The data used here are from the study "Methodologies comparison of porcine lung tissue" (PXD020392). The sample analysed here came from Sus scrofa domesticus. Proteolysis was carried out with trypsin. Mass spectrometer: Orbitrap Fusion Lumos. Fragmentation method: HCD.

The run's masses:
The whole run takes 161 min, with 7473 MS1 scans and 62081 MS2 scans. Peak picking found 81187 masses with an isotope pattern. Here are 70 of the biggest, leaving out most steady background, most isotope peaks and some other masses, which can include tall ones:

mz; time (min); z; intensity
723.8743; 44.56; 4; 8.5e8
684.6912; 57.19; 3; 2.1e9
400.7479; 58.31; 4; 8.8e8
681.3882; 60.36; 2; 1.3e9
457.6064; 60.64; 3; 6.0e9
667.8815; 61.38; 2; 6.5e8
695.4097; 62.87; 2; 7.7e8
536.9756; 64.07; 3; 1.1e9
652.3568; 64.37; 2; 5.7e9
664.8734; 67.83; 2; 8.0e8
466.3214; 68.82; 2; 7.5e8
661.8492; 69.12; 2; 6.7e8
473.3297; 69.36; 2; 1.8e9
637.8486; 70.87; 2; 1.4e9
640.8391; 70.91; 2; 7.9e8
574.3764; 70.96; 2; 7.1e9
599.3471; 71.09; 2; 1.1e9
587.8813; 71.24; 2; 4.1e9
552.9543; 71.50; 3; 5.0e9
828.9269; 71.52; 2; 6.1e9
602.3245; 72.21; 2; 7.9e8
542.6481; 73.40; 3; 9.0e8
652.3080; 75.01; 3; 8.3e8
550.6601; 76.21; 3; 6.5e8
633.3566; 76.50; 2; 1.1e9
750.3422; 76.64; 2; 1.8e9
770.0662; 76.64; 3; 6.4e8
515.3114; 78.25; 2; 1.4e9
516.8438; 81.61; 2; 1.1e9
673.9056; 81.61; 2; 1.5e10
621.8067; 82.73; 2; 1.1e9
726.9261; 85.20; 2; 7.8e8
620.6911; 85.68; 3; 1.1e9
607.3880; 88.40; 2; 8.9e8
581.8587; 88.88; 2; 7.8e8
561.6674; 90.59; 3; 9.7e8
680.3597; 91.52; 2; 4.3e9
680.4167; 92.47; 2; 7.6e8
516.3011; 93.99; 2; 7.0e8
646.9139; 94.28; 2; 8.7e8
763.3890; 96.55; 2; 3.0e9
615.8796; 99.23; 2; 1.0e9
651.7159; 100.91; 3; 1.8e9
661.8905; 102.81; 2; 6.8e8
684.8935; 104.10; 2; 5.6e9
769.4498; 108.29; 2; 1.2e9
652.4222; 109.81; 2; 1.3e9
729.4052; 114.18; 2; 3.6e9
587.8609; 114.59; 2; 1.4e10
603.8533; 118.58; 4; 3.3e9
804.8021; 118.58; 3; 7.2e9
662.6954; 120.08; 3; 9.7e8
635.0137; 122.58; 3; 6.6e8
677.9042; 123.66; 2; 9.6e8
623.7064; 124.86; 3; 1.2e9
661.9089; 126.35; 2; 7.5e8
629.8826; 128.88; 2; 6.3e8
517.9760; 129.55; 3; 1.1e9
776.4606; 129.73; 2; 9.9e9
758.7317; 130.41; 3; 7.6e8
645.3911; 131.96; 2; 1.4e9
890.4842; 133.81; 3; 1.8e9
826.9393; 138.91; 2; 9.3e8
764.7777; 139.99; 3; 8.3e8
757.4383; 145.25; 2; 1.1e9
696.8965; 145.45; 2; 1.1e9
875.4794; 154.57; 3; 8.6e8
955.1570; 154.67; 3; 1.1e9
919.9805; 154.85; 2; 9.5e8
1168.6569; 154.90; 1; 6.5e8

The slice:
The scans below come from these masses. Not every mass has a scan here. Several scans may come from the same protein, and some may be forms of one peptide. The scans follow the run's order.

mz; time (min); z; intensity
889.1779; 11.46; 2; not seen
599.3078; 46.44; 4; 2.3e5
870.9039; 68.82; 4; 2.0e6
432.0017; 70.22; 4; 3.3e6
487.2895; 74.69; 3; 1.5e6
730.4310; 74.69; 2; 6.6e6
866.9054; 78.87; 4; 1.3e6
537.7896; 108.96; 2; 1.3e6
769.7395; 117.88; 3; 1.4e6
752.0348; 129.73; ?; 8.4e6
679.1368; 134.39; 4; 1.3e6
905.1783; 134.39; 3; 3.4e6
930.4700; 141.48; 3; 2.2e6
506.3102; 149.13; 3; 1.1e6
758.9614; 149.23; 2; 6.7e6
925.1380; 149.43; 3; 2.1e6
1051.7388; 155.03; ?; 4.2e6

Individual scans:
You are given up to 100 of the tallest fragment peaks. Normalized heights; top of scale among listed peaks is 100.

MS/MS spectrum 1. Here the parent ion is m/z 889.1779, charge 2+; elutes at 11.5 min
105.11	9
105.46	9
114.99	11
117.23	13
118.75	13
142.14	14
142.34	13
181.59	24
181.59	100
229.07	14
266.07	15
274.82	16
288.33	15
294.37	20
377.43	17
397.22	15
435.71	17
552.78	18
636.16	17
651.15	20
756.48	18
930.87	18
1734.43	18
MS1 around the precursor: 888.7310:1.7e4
Putative peptide: no peptide assigned

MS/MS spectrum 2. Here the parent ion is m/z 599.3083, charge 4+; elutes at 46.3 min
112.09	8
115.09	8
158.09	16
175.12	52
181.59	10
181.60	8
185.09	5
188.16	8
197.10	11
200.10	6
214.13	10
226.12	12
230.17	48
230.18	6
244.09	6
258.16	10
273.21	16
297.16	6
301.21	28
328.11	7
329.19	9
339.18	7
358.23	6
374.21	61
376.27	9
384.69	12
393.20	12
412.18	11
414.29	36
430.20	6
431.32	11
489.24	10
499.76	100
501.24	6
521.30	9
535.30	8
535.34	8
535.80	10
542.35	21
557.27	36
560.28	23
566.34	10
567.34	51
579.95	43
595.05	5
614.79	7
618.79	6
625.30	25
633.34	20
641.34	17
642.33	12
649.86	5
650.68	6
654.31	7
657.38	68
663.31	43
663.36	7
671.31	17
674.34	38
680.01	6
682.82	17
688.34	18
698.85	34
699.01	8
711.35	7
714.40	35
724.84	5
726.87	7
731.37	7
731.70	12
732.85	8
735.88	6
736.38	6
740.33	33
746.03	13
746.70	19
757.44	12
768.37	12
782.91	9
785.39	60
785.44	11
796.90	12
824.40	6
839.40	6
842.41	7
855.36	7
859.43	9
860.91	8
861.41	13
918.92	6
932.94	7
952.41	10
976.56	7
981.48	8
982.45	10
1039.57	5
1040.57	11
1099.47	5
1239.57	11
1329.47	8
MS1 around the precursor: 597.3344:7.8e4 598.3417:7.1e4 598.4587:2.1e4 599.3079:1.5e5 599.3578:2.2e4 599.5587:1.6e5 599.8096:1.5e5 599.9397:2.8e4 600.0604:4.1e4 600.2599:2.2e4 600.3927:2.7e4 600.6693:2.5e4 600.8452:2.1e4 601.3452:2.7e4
Putative peptide: [+229.1629]-ALQDGAQRPDDGRPQADQAR, probability 99%
From: Pyridoxal-dependent decarboxylase domain-containing protein 1 (A0A8D0WFX1)
Fragment assignments: 499.76 [y9++], 657.38 [b4], 374.21 [y3], 785.39 [y7], 175.12 [y1], 230.17 [intact tag], 579.95 [y16+++], 663.31 [y12++], 674.34 [b17+++], 557.27 [y10++], 414.29 [b2], 714.40 [b5], 698.85 [b11++], 301.21 [b1], 560.28 [y5], 542.35 [b3], 688.34 [y6], 641.34 [b10++], 671.31 [y6-NH3], 158.09 [y1-NH3], 273.21 [a1], 861.41 [y16-NH3++ isotope], 226.12 [int(PQ)], 384.69 [y7-NH3++], 768.37 [y7-NH3], 796.90 [b13-NH3++], 757.44 [a6], 393.20 [y7++], 785.44 [b6], 412.18 [int(PQAD)], 489.24 [y4], 535.80 [b8++ isotope], 982.45 [y18-NH3++], 214.13 [int(GR)], 535.30 [b8++], 981.48 [y9-NH3], 732.85 [y13-NH3++], 112.09 [immonium R-NH3], 860.91 [y16-NH3++], 614.79 [y11++], 654.31 [y12-H2O++], 328.11 [int(PDD)], 200.10 [int(AQ)], 244.09 [int(QD)], 297.16 [int(PQA)], 595.05 [parent-NH3++++]

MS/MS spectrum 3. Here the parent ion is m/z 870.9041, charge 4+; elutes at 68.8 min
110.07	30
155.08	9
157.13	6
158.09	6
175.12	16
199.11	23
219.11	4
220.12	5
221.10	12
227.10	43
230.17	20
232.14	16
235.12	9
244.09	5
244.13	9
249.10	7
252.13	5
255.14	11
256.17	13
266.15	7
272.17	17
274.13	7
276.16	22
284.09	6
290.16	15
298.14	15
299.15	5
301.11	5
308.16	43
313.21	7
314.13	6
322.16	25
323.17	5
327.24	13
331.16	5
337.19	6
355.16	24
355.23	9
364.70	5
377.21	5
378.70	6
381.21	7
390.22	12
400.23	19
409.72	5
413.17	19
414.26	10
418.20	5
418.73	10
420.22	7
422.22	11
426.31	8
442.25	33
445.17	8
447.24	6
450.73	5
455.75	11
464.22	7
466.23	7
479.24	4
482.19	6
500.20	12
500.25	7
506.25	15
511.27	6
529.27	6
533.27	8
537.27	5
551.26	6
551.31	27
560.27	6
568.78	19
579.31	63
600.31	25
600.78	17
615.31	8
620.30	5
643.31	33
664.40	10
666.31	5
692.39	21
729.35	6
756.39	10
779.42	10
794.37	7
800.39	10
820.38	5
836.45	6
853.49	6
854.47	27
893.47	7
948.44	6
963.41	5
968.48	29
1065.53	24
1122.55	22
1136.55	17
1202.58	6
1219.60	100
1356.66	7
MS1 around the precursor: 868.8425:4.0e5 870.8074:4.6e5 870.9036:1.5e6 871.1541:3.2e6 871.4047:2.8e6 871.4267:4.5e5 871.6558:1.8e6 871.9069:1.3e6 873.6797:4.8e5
Putative peptide: [+229.1629]-M[+15.9949]EHLSGGQDAPEADSPEQHPGPPAAEAEQPR, probability 99%
From: Pyridoxal-dependent decarboxylase domain-containing protein 1 (A0A8D0WFX1)
Fragment assignments: 1219.60 [y12], 579.31 [b3-CH4SO], 442.25 [b2-CH4SO], 643.31 [b3], 110.07 [immonium H], 968.48 [y9], 600.31 [y5], 322.16 [b3++], 355.16 [int(PEQ)], 1065.53 [y10], 1122.55 [y11], 692.39 [b4-CH4SO], 230.17 [intact tag], 400.23 [y3], 413.17 [int(DAPE)], 1136.55 [b9-CH4SO], 600.78 [b9++], 272.17 [y2], 175.12 [y1], 506.25 [b2], 298.14 [int(APE)], 500.20 [int(PEADS)], 255.14 [y2-NH3], 422.22 [b5++], 779.42 [b5-CH4SO], 756.39 [b4], 800.39 [y7], 533.27 [y10++], 615.31 [a3], 1356.66 [y13], 266.15 [int(PPA)], 893.47 [b7-CH4SO], 420.22 [int(PGPPA)], 466.23 [int(PPAAE)], 729.35 [y6], 836.45 [b6-CH4SO], 337.19 [int(PPAA)], 1202.58 [y12-NH3], 511.27 [y4-H2O], 378.70 [b4++], 529.27 [y4], 158.09 [y1-NH3], 314.13 [int(SPE)], 377.21 [b1], 252.13 [int(PGP)], 450.73 [b6++], 301.11 [int(GQD)], 323.17 [int(GPPA)], 537.27 [int(PPAAEA)], 479.24 [b7++]

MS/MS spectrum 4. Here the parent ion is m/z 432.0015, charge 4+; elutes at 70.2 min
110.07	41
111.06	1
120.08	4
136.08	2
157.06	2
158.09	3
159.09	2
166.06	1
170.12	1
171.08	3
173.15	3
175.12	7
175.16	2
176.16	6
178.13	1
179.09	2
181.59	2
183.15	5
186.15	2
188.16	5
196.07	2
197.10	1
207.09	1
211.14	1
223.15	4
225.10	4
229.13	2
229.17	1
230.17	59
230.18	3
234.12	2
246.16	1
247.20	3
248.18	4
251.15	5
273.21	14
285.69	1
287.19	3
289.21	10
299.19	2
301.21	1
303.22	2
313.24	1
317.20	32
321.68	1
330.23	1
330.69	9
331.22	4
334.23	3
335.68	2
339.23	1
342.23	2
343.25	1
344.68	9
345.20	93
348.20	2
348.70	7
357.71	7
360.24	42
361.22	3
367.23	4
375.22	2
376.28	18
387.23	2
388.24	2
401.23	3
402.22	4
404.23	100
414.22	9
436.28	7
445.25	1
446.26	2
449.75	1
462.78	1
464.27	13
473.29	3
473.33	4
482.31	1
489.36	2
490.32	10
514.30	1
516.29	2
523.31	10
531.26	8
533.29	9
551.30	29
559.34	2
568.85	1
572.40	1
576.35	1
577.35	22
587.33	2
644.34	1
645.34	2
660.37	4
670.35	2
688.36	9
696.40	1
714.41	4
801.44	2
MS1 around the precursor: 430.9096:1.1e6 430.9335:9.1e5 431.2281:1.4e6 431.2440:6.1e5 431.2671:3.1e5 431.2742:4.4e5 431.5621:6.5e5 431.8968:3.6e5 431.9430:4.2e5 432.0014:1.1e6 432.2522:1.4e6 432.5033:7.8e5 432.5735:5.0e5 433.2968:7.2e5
Putative peptide: [+229.1629]-SFSHLPLHSNK[+229.1629], probability 99%
From: Transmembrane protein 106B (TMEM106B, A0A8D1M1E9)
Fragment assignments: 230.17 [intact tag], 110.07 [immonium H], 317.20 [b1], 551.30 [b3], 577.35 [y3], 376.28 [y1], 464.27 [b2], 490.32 [y2], 523.31 [a3], 289.21 [a1], 688.36 [b4], 344.68 [b4++], 533.29 [b3-H2O], 436.28 [a2], 357.71 [y4++], 348.70 [y4-H2O++], 120.08 [immonium F], 660.37 [a4], 714.41 [y4], 473.29 [y2-NH3], 401.23 [b5++], 559.34 [y3-H2O], 446.26 [b2-H2O], 335.68 [b4-H2O++], 348.20 [int(HLP)], 670.35 [b4-H2O], 801.44 [b5], 696.40 [y4-H2O], 449.75 [b6++], 462.78 [y6++]
Probably co-isolated: [+229.1629]-EGDLMAAQAR, charge 3, m/z 430.89; its peaks: 175.12 [y1], 246.16 [y2], 445.25 [y4], 516.29 [y5], 531.26 [b3], 644.34 [b4]

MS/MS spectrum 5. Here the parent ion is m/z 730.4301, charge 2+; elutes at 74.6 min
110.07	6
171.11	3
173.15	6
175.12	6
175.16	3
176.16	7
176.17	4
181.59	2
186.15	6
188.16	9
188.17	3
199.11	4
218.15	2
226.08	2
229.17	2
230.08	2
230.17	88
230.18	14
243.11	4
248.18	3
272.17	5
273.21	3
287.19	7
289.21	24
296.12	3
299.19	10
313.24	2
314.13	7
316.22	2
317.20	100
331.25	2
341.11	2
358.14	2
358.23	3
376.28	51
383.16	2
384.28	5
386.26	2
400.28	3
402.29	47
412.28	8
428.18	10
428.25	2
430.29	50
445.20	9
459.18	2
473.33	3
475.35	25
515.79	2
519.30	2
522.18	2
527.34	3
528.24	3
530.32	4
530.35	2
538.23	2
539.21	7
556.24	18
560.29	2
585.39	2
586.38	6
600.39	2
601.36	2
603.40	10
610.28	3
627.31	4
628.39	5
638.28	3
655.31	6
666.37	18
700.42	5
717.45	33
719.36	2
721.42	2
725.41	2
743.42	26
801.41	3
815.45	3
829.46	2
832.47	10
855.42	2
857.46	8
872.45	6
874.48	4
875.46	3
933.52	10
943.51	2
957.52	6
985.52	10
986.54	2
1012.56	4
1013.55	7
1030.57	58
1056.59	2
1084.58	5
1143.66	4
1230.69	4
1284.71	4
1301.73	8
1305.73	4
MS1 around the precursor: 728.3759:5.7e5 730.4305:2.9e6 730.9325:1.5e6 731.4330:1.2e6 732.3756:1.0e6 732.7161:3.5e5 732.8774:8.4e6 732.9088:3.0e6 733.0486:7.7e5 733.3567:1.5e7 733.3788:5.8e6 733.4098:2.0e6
Putative peptide: [+229.1629]-SIPTDNQVK[+229.1629], probability 99%
From: NAD(P)H dehydrogenase [quinone] 1 (NQO1, A0A8D1K4J0)
Fragment assignments: 317.20 [b1], 230.17 [intact tag], 1030.57 [y7], 376.28 [y1], 430.29 [b2], 402.29 [a2], 717.45 [y4], 743.42 [b5], 475.35 [y2], 289.21 [a1], 556.24 [int(PTDNQ)], 832.47 [y5], 603.40 [y3], 428.18 [int(PTDN)], 985.52 [b7], 933.52 [y6], 412.28 [b2-H2O], 857.46 [b6], 1013.55 [y7-NH3], 314.13 [int(PTD)], 586.38 [y3-NH3], 957.52 [a7], 655.31 [int(PTDNQV)], 628.39 [b4], 700.42 [y4-NH3], 1084.58 [b8], 199.11 [int(PT)], 1012.56 [y7-H2O], 243.11 [int(NQ)], 1143.66 [y8], 815.45 [y5-NH3], 171.11 [int(PT-CO)], 296.12 [int(PTD-H2O)], 527.34 [b3], 600.39 [a4], 585.39 [y3-H2O], 515.79 [y7++], 358.14 [int(DNQ)], 459.18 [int(TDNQ)], 1056.59 [a8], 829.46 [a6], 230.08 [int(DN)], 721.42 [parent-H2O++], 725.41 [b5-H2O]

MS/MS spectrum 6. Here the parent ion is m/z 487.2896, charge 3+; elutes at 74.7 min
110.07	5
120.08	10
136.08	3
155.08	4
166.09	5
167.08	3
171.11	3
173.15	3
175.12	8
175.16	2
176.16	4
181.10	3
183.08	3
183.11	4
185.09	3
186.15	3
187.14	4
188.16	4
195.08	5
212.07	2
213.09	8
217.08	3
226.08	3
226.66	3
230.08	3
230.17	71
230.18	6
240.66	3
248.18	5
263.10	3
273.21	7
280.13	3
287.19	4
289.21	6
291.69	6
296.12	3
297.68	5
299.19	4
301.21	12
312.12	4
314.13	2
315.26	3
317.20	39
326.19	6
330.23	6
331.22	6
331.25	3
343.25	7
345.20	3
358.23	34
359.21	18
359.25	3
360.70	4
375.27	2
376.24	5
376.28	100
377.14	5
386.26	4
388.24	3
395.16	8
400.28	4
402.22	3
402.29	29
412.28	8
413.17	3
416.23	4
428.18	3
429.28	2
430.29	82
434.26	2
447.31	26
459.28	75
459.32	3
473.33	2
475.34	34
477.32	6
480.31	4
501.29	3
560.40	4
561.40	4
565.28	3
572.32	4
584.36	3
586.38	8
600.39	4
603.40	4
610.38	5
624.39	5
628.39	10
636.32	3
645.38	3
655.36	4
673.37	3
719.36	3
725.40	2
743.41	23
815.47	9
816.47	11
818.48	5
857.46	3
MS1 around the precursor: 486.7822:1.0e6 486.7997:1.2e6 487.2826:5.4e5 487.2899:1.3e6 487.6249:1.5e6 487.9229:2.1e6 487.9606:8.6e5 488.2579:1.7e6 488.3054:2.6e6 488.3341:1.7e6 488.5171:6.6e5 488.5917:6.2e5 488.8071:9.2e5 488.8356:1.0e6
Same neutral mass as scan 5, in a different charge state and at about the same time. The peaks in common include scan 5's b1, b2, b4, b5, b6, y1, y2 and y3.
Putative peptide: [+229.1629]-SIPTDNQVK[+229.1629], probability 99%
From: NAD(P)H dehydrogenase [quinone] 1 (NQO1, A0A8D1K4J0)
Fragment assignments: 376.28 [y1], 430.29 [b2], 230.17 [intact tag], 317.20 [b1], 475.34 [y2], 402.29 [a2], 743.41 [b5], 628.39 [b4], 586.38 [y3-NH3], 412.28 [b2-H2O], 289.21 [a1], 610.38 [b4-H2O], 600.39 [a4], 603.40 [y3], 296.12 [int(PTD-H2O)], 359.25 [y1-NH3], 857.46 [b6], 428.18 [int(PTDN)], 314.13 [int(PTD)], 725.40 [b5-H2O]

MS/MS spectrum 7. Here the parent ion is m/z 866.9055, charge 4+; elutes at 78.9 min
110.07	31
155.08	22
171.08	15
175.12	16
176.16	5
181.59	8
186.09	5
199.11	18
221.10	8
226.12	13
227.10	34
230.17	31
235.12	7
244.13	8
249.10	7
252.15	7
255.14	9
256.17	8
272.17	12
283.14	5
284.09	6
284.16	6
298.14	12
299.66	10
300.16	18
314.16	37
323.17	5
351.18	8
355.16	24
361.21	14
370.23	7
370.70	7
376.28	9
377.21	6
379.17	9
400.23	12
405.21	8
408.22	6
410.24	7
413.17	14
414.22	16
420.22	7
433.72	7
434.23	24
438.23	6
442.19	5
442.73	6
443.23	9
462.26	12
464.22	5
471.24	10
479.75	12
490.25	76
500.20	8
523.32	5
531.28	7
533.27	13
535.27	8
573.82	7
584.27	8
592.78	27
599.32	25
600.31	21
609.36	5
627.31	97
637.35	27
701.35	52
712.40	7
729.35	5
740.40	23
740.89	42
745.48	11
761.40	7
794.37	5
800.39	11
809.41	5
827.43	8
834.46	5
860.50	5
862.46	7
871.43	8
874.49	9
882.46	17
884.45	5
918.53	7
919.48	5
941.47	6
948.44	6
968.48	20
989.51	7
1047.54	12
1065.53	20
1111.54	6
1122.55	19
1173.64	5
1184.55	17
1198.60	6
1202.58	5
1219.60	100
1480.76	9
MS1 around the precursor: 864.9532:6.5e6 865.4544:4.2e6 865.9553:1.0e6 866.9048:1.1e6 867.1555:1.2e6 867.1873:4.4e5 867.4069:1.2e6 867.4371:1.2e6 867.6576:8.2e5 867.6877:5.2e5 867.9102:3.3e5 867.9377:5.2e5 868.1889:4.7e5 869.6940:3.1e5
Against scan 3, the neutral mass is about 15.99 Da lighter. The peaks in common include scan 3's y5, y6, y7, y9, y10, y10++, y11 and y12. Shifted by that mass, divided by the ion's charge: scan 3's b1 to 361.21, b2 to 490.25, b3 to 627.31, b3++ to 314.16, b4 to 740.40.
Putative peptide: [+229.1629]-MEHLSGGQDAPEADSPEQHPGPPAAEAEQPR, probability 99%
From: Pyridoxal-dependent decarboxylase domain-containing protein 1 (A0A8D0WFX1)
Fragment assignments: 1219.60 [y12], 627.31 [b3], 490.25 [b2], 314.16 [b3++], 227.10 [int(PE)], 230.17 [intact tag], 110.07 [immonium H], 592.78 [b9++], 599.32 [a3], 355.16 [int(PEQ)], 740.40 [b4], 155.08 [int(PG)], 600.31 [y5], 968.48 [y9], 1065.53 [y10], 1122.55 [y11], 199.11 [int(PE-CO)], 1184.55 [b9], 175.12 [y1], 414.22 [b5++], 413.17 [int(DAPE)], 361.21 [b1], 226.12 [int(QP)], 533.27 [y10++], 400.23 [y3], 298.14 [int(APE)], 272.17 [y2], 462.26 [a2], 800.39 [y7], 471.24 [b7++], 255.14 [y2-NH3], 535.27 [b8++], 584.27 [b9-NH3++], 500.20 [int(PEADS)], 871.43 [y8], 827.43 [b5], 405.21 [b5-H2O++], 235.12 [int(HP)], 370.70 [b4++], 433.72 [b6-H2O++], 712.40 [a4], 420.22 [int(PGPPA)], 442.73 [b6++], 941.47 [b7], 1202.58 [y12-NH3], 729.35 [y6], 186.09 [int(GQ)], 442.19 [int(SPEQ)], 323.17 [int(GPPA)], 809.41 [b5-H2O], 884.45 [b6]

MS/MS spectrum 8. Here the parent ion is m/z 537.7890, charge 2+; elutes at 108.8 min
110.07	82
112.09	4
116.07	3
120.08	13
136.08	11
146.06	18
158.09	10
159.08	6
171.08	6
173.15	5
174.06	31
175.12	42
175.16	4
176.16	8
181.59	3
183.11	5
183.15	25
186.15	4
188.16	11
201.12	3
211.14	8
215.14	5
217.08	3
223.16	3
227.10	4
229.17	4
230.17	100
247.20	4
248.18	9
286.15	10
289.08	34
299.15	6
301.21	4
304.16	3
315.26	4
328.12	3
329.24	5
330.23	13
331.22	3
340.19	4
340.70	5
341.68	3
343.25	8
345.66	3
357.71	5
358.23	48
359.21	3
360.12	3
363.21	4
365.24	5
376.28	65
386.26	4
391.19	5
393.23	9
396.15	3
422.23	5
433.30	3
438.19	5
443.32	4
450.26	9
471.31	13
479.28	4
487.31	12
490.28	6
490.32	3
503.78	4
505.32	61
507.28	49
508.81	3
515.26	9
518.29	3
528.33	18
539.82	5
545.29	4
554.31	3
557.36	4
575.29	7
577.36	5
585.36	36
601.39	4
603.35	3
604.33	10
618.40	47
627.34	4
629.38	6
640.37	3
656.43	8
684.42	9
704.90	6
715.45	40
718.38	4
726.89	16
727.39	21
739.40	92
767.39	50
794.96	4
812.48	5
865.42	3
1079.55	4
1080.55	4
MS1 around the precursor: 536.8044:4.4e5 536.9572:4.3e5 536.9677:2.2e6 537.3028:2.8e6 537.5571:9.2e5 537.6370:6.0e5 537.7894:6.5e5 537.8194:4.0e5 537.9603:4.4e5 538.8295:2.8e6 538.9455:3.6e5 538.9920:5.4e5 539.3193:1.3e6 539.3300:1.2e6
Putative peptide: [+42.0106]-MDAPLEK[+229.1629], probability 98%
From: Pyridoxal-dependent decarboxylase domain-containing protein 1 (A0A8D0WFX1)
Fragment assignments: 230.17 [intact tag], 376.28 [y1], 505.32 [y2], 358.23 [y4++], 618.40 [y3], 715.45 [y4], 289.08 [b2], 174.06 [b1], 146.06 [a1], 487.31 [y2-H2O], 340.19 [int(PLE)], 360.12 [b3]

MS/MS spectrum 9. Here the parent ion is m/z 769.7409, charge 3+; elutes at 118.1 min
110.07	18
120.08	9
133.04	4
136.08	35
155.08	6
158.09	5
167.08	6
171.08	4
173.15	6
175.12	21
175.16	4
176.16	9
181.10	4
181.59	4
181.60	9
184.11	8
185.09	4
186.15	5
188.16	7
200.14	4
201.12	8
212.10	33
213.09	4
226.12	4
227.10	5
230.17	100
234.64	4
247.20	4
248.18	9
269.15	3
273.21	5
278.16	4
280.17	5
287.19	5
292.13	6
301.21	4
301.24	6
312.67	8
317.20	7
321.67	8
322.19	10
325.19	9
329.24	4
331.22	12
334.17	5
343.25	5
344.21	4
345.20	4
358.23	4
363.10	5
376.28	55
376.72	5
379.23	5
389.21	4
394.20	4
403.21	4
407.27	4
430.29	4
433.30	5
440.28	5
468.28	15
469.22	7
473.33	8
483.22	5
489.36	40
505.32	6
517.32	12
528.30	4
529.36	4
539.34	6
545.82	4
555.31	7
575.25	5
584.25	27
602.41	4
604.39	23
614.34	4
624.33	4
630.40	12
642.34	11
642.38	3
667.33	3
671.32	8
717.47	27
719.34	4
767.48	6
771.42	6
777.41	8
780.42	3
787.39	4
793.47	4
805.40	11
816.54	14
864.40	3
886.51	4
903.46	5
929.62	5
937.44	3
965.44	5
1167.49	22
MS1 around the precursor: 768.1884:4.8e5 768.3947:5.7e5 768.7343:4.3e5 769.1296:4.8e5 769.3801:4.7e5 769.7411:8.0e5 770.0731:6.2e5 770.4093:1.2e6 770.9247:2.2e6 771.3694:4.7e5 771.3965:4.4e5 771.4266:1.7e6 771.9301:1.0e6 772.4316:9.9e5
Putative peptide: [+229.1629]-THSSYC[+57.0215]SDPNLVLDLK[+229.1629], probability 99%
From: Exocyst complex component (EXOC6B, A0A0B8S087)
Fragment assignments: 230.17 [intact tag], 376.28 [y1], 489.36 [y2], 136.08 [immonium Y], 212.10 [int(PN)], 717.47 [y4], 584.25 [b8++], 604.39 [y3], 1167.49 [b8], 110.07 [immonium H], 468.28 [b2], 816.54 [y5], 331.22 [b1], 642.34 [b4], 805.40 [b5], 325.19 [int(PNL)], 321.67 [b4++], 312.67 [b4-H2O++], 777.41 [a5], 184.11 [int(PN-CO)], 555.31 [b3], 363.10 [int(C[+57.0215]SD)], 965.44 [b6], 440.28 [a2], 483.22 [b6++], 929.62 [y6], 575.25 [b8-H2O++], 133.04 [immonium C(cam)], 787.39 [b5-H2O], 278.16 [b3++], 624.33 [b4-H2O], 394.20 [b5-H2O++], 403.21 [b5++], 614.34 [a4], 185.09 [int(DP-CO)], 213.09 [int(DP)], 234.64 [b2++], 937.44 [a6], 269.15 [b3-H2O++]

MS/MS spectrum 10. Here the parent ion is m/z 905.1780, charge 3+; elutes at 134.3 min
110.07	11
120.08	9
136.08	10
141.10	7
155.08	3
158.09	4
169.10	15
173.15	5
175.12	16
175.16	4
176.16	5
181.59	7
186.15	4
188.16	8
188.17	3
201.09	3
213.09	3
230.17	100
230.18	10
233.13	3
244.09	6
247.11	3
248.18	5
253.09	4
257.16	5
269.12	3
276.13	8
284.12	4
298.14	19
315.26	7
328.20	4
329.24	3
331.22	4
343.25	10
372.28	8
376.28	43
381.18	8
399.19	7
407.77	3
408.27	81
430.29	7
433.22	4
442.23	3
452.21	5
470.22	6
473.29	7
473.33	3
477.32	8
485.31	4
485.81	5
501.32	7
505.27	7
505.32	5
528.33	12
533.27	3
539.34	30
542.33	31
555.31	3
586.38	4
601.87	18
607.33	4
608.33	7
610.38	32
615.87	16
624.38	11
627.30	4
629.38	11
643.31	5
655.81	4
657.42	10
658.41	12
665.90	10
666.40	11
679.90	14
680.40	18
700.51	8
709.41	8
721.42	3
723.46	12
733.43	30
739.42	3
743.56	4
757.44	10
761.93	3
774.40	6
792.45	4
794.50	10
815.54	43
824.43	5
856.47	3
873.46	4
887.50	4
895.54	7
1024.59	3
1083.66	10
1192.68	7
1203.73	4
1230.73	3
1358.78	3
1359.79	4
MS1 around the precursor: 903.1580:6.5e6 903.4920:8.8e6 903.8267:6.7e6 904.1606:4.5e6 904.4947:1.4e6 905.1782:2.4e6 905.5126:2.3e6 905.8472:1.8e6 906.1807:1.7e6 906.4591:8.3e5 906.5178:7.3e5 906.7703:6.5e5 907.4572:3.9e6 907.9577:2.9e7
Putative peptide: [+229.1629]-LK[+229.1629]DPGNFQYPAETALAYK[+229.1629], probability 99%
From: NAD(P)H dehydrogenase [quinone] 1 (NQO1, A0A8D1K4J0)
Fragment assignments: 230.17 [intact tag], 408.27 [b3++], 815.54 [b3], 376.28 [y1], 610.38 [y3], 542.33 [b6++], 539.34 [y2], 298.14 [int(PAE)], 680.40 [b8++ isotope], 615.87 [b7++], 679.90 [b8++], 723.46 [y4], 343.25 [b1], 136.08 [immonium Y], 1083.66 [b6], 794.50 [y5], 120.08 [immonium F], 700.51 [b2], 315.26 [a1], 895.54 [y6], 1192.68 [y9], 399.19 [int(PAET)], 470.22 [int(PAETA)], 485.81 [b5++ isotope], 1359.79 [b8 isotope], 485.31 [b5++], 269.12 [int(PGN)], 1358.78 [b8], 1230.73 [b7], 1024.59 [y7]

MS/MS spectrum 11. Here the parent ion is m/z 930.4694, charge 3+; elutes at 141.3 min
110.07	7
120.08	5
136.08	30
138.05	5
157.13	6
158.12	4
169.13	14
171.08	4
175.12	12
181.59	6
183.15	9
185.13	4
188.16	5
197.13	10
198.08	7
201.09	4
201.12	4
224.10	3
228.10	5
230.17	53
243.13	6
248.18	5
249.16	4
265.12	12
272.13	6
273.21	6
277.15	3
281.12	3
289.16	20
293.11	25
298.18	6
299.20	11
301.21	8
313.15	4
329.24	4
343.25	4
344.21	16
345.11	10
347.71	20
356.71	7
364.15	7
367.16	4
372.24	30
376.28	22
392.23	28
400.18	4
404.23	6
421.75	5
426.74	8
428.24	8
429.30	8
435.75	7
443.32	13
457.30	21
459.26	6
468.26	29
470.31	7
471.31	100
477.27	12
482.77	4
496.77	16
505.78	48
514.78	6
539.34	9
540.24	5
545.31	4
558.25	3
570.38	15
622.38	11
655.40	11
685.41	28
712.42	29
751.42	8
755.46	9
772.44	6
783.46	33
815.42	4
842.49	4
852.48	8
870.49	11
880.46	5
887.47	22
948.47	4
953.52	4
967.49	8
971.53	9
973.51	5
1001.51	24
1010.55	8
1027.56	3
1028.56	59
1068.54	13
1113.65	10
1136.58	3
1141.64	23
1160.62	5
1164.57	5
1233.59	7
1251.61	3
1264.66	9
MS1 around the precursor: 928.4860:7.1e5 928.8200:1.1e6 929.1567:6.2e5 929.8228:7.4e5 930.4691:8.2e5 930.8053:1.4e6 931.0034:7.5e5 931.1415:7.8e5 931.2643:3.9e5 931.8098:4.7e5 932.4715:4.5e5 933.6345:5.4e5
Putative peptide: [+229.1629]-NILDSDNYSPIPVTSEEM[+15.9949]YK[+229.1629], probability 99%
From: Exocyst complex component (EXOC6B, A0A0B8S087)
Fragment assignments: 230.17 [intact tag], 136.08 [immonium Y], 685.41 [b4], 1001.51 [b7], 376.28 [y1], 887.47 [b6], 457.30 [b2], 344.21 [b1], 570.38 [b3], 1068.54 [y7-CH4SO], 622.38 [y3-CH4SO], 1264.66 [y9-CH4SO], 539.34 [y2], 967.49 [y6-CH4SO], 429.30 [a2], 751.42 [y4-CH4SO], 1233.59 [b9-H2O], 772.44 [b5], 973.51 [a7], 880.46 [y5-CH4SO], 1164.57 [b8], 815.42 [y4], 1251.61 [b9], 1136.58 [a8]

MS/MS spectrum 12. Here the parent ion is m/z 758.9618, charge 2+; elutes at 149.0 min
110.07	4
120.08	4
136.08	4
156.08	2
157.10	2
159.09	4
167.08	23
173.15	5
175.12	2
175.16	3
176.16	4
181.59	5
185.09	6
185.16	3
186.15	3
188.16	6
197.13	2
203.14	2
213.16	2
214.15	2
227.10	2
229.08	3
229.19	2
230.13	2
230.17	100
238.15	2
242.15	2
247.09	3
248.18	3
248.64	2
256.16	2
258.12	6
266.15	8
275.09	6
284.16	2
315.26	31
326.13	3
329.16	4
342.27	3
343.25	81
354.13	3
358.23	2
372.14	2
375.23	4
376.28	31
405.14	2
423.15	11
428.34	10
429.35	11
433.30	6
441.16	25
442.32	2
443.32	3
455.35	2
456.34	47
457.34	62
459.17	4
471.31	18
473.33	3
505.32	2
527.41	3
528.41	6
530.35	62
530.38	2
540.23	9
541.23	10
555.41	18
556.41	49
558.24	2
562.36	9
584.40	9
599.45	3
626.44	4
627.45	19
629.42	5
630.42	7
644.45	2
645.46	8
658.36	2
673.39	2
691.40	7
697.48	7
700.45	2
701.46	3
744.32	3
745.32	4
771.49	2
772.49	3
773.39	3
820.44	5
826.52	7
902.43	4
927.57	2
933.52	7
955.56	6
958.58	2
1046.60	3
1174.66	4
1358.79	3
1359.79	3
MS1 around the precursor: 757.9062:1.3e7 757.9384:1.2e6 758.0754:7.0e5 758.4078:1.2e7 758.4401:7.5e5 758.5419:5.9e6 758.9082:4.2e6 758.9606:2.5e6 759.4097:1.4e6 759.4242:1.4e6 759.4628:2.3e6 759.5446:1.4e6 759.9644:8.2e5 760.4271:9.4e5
Putative peptide: [+229.1629]-IQILEEWK[+229.1629], probability 99%
From: NAD(P)H dehydrogenase [quinone] 1 (NQO1, A0A8D1K4J0)
Fragment assignments: 230.17 [intact tag], 343.25 [b1], 315.26 [a1], 376.28 [y1], 471.31 [b2], 584.40 [b3], 562.36 [y2], 933.52 [y5], 691.40 [y3], 826.52 [b5], 697.48 [b4], 955.56 [b6], 820.44 [y4], 159.09 [immonium W], 1174.66 [y7], 1046.60 [y6], 927.57 [a6], 673.39 [y3-H2O]

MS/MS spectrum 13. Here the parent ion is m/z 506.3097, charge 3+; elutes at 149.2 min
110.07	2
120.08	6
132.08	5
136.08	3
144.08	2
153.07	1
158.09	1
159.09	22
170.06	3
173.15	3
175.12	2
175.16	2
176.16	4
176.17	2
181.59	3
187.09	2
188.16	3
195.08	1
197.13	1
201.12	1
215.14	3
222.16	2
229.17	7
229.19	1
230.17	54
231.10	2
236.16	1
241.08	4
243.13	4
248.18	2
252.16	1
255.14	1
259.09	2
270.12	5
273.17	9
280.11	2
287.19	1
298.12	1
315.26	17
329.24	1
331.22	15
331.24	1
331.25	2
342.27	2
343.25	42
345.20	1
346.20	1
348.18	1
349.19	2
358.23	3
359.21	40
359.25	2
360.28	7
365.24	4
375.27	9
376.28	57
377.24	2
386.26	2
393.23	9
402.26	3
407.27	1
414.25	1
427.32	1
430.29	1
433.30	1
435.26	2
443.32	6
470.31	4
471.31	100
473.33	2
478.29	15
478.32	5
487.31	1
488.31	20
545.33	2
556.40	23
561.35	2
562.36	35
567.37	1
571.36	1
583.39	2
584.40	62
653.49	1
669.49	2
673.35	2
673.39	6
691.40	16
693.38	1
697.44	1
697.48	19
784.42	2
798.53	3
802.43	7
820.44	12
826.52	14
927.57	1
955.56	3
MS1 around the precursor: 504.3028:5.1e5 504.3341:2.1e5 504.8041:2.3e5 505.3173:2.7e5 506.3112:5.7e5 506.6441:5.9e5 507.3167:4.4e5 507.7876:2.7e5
The same neutral mass as scan 12, in a different charge state and at about the same time. The peaks in common include scan 12's b3, b4, b5, b6, y1, y2, y3 and y4.
Putative peptide: [+229.1629]-IQILEEWK[+229.1629], probability 99%
From: NAD(P)H dehydrogenase [quinone] 1 (NQO1, A0A8D1K4J0)
Fragment assignments: 471.31 [b2], 584.40 [b3], 376.28 [y1], 230.17 [intact tag], 343.25 [b1], 562.36 [y2], 556.40 [a3], 159.09 [immonium W], 697.48 [b4], 315.26 [a1], 691.40 [y3], 826.52 [b5], 820.44 [y4], 273.17 [y2-NH3++], 802.43 [y4-H2O], 673.39 [y3-H2O], 443.32 [a2], 241.08 [int(EE-H2O)], 243.13 [int(LE)], 955.56 [b6], 798.53 [a5], 215.14 [int(LE-CO)], 669.49 [a4], 259.09 [int(EE)], 231.10 [int(EE-CO)], 545.33 [y2-NH3], 359.25 [y1-NH3], 927.57 [a6], 346.20 [y3++], 567.37 [b3-NH3]

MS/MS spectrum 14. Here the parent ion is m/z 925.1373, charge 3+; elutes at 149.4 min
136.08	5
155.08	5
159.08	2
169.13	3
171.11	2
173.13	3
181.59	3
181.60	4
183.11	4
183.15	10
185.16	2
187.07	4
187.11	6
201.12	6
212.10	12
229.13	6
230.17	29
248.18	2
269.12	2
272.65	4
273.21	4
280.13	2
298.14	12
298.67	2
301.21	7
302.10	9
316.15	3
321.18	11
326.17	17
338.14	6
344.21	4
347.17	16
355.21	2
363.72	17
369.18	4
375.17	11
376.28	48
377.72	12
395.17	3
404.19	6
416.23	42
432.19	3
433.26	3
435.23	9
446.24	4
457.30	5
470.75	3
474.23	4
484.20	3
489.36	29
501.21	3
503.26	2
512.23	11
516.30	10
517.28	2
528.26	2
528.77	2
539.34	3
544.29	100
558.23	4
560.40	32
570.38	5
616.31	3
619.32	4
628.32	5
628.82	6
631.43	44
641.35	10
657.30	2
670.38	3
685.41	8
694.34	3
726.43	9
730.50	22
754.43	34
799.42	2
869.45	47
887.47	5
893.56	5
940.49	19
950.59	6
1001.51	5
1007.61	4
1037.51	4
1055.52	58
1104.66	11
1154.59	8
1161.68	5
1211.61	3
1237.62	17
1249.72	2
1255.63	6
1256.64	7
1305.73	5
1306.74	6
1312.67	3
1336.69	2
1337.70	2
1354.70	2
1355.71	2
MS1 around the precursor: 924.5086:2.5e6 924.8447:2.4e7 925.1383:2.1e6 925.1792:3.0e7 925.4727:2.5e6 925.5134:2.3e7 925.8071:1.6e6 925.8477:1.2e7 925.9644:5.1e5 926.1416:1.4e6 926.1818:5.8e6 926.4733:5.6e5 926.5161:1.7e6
Against scan 11, this peptide measures about 16.00 Da lighter. The peaks in common include scan 11's b1, b2, b3, b4, b6, b7, y1 and y2. Shifted by that mass: scan 11's y4 to 799.42.
Putative peptide: [+229.1629]-NILDSDNYSPIPVTSEEMYK[+229.1629], probability 99%
From: Exocyst complex component (EXOC6B, A0A0B8S087)
Fragment assignments: 376.28 [y1], 869.45 [b6-H2O], 754.43 [b5-H2O], 230.17 [intact tag], 685.41 [b4], 457.30 [b2], 136.08 [immonium Y], 887.47 [b6], 570.38 [b3], 1001.51 [b7], 344.21 [b1], 539.34 [y2], 670.38 [y3], 1312.67 [y9], 799.42 [y4]

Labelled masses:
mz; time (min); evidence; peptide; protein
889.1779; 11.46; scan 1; no label; -
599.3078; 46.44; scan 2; [+229.1629]-ALQDGAQRPDDGRPQADQAR; Pyridoxal-dependent decarboxylase domain-containing protein 1 (A0A8D0WFX1)
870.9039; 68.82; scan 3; [+229.1629]-M[+15.9949]EHLSGGQDAPEADSPEQHPGPPAAEAEQPR; Pyridoxal-dependent decarboxylase domain-containing protein 1 (A0A8D0WFX1)
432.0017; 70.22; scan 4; [+229.1629]-SFSHLPLHSNK[+229.1629]; TMEM106B
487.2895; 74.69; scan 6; [+229.1629]-SIPTDNQVK[+229.1629]; NQO1
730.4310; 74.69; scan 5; [+229.1629]-SIPTDNQVK[+229.1629]; NQO1
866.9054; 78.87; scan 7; [+229.1629]-MEHLSGGQDAPEADSPEQHPGPPAAEAEQPR; Pyridoxal-dependent decarboxylase domain-containing protein 1 (A0A8D0WFX1)
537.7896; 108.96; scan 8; [+42.0106]-MDAPLEK[+229.1629]; Pyridoxal-dependent decarboxylase domain-containing protein 1 (A0A8D0WFX1)
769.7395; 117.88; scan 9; [+229.1629]-THSSYC[+57.0215]SDPNLVLDLK[+229.1629]; EXOC6B
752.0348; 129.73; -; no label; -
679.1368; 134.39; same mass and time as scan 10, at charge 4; [+229.1629]-LK[+229.1629]DPGNFQYPAETALAYK[+229.1629]; NQO1
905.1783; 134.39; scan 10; [+229.1629]-LK[+229.1629]DPGNFQYPAETALAYK[+229.1629]; NQO1
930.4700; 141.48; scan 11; [+229.1629]-NILDSDNYSPIPVTSEEM[+15.9949]YK[+229.1629]; EXOC6B
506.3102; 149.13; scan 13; [+229.1629]-IQILEEWK[+229.1629]; NQO1
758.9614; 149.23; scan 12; [+229.1629]-IQILEEWK[+229.1629]; NQO1
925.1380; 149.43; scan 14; [+229.1629]-NILDSDNYSPIPVTSEEMYK[+229.1629]; EXOC6B
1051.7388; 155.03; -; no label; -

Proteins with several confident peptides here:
- Scans 2, 3, 7 and 8: 3 peptides of Pyridoxal-dependent decarboxylase domain-containing protein 1 (A0A8D0WFX1). These scans cover residues 1-7 and 732-782 of its 786 residues.
- Scans 5, 6, 10, 12 and 13: 3 peptides of NAD(P)H dehydrogenase [quinone] 1 (NQO1, A0A8D1K4J0). These scans cover residues 63-80, 205-212 and 266-274 of its 277 residues.
- Scans 9, 11 and 14: 2 peptides of Exocyst complex component (EXOC6B, A0A0B8S087). These scans cover residues 387-402 and 447-466 of its 811 residues.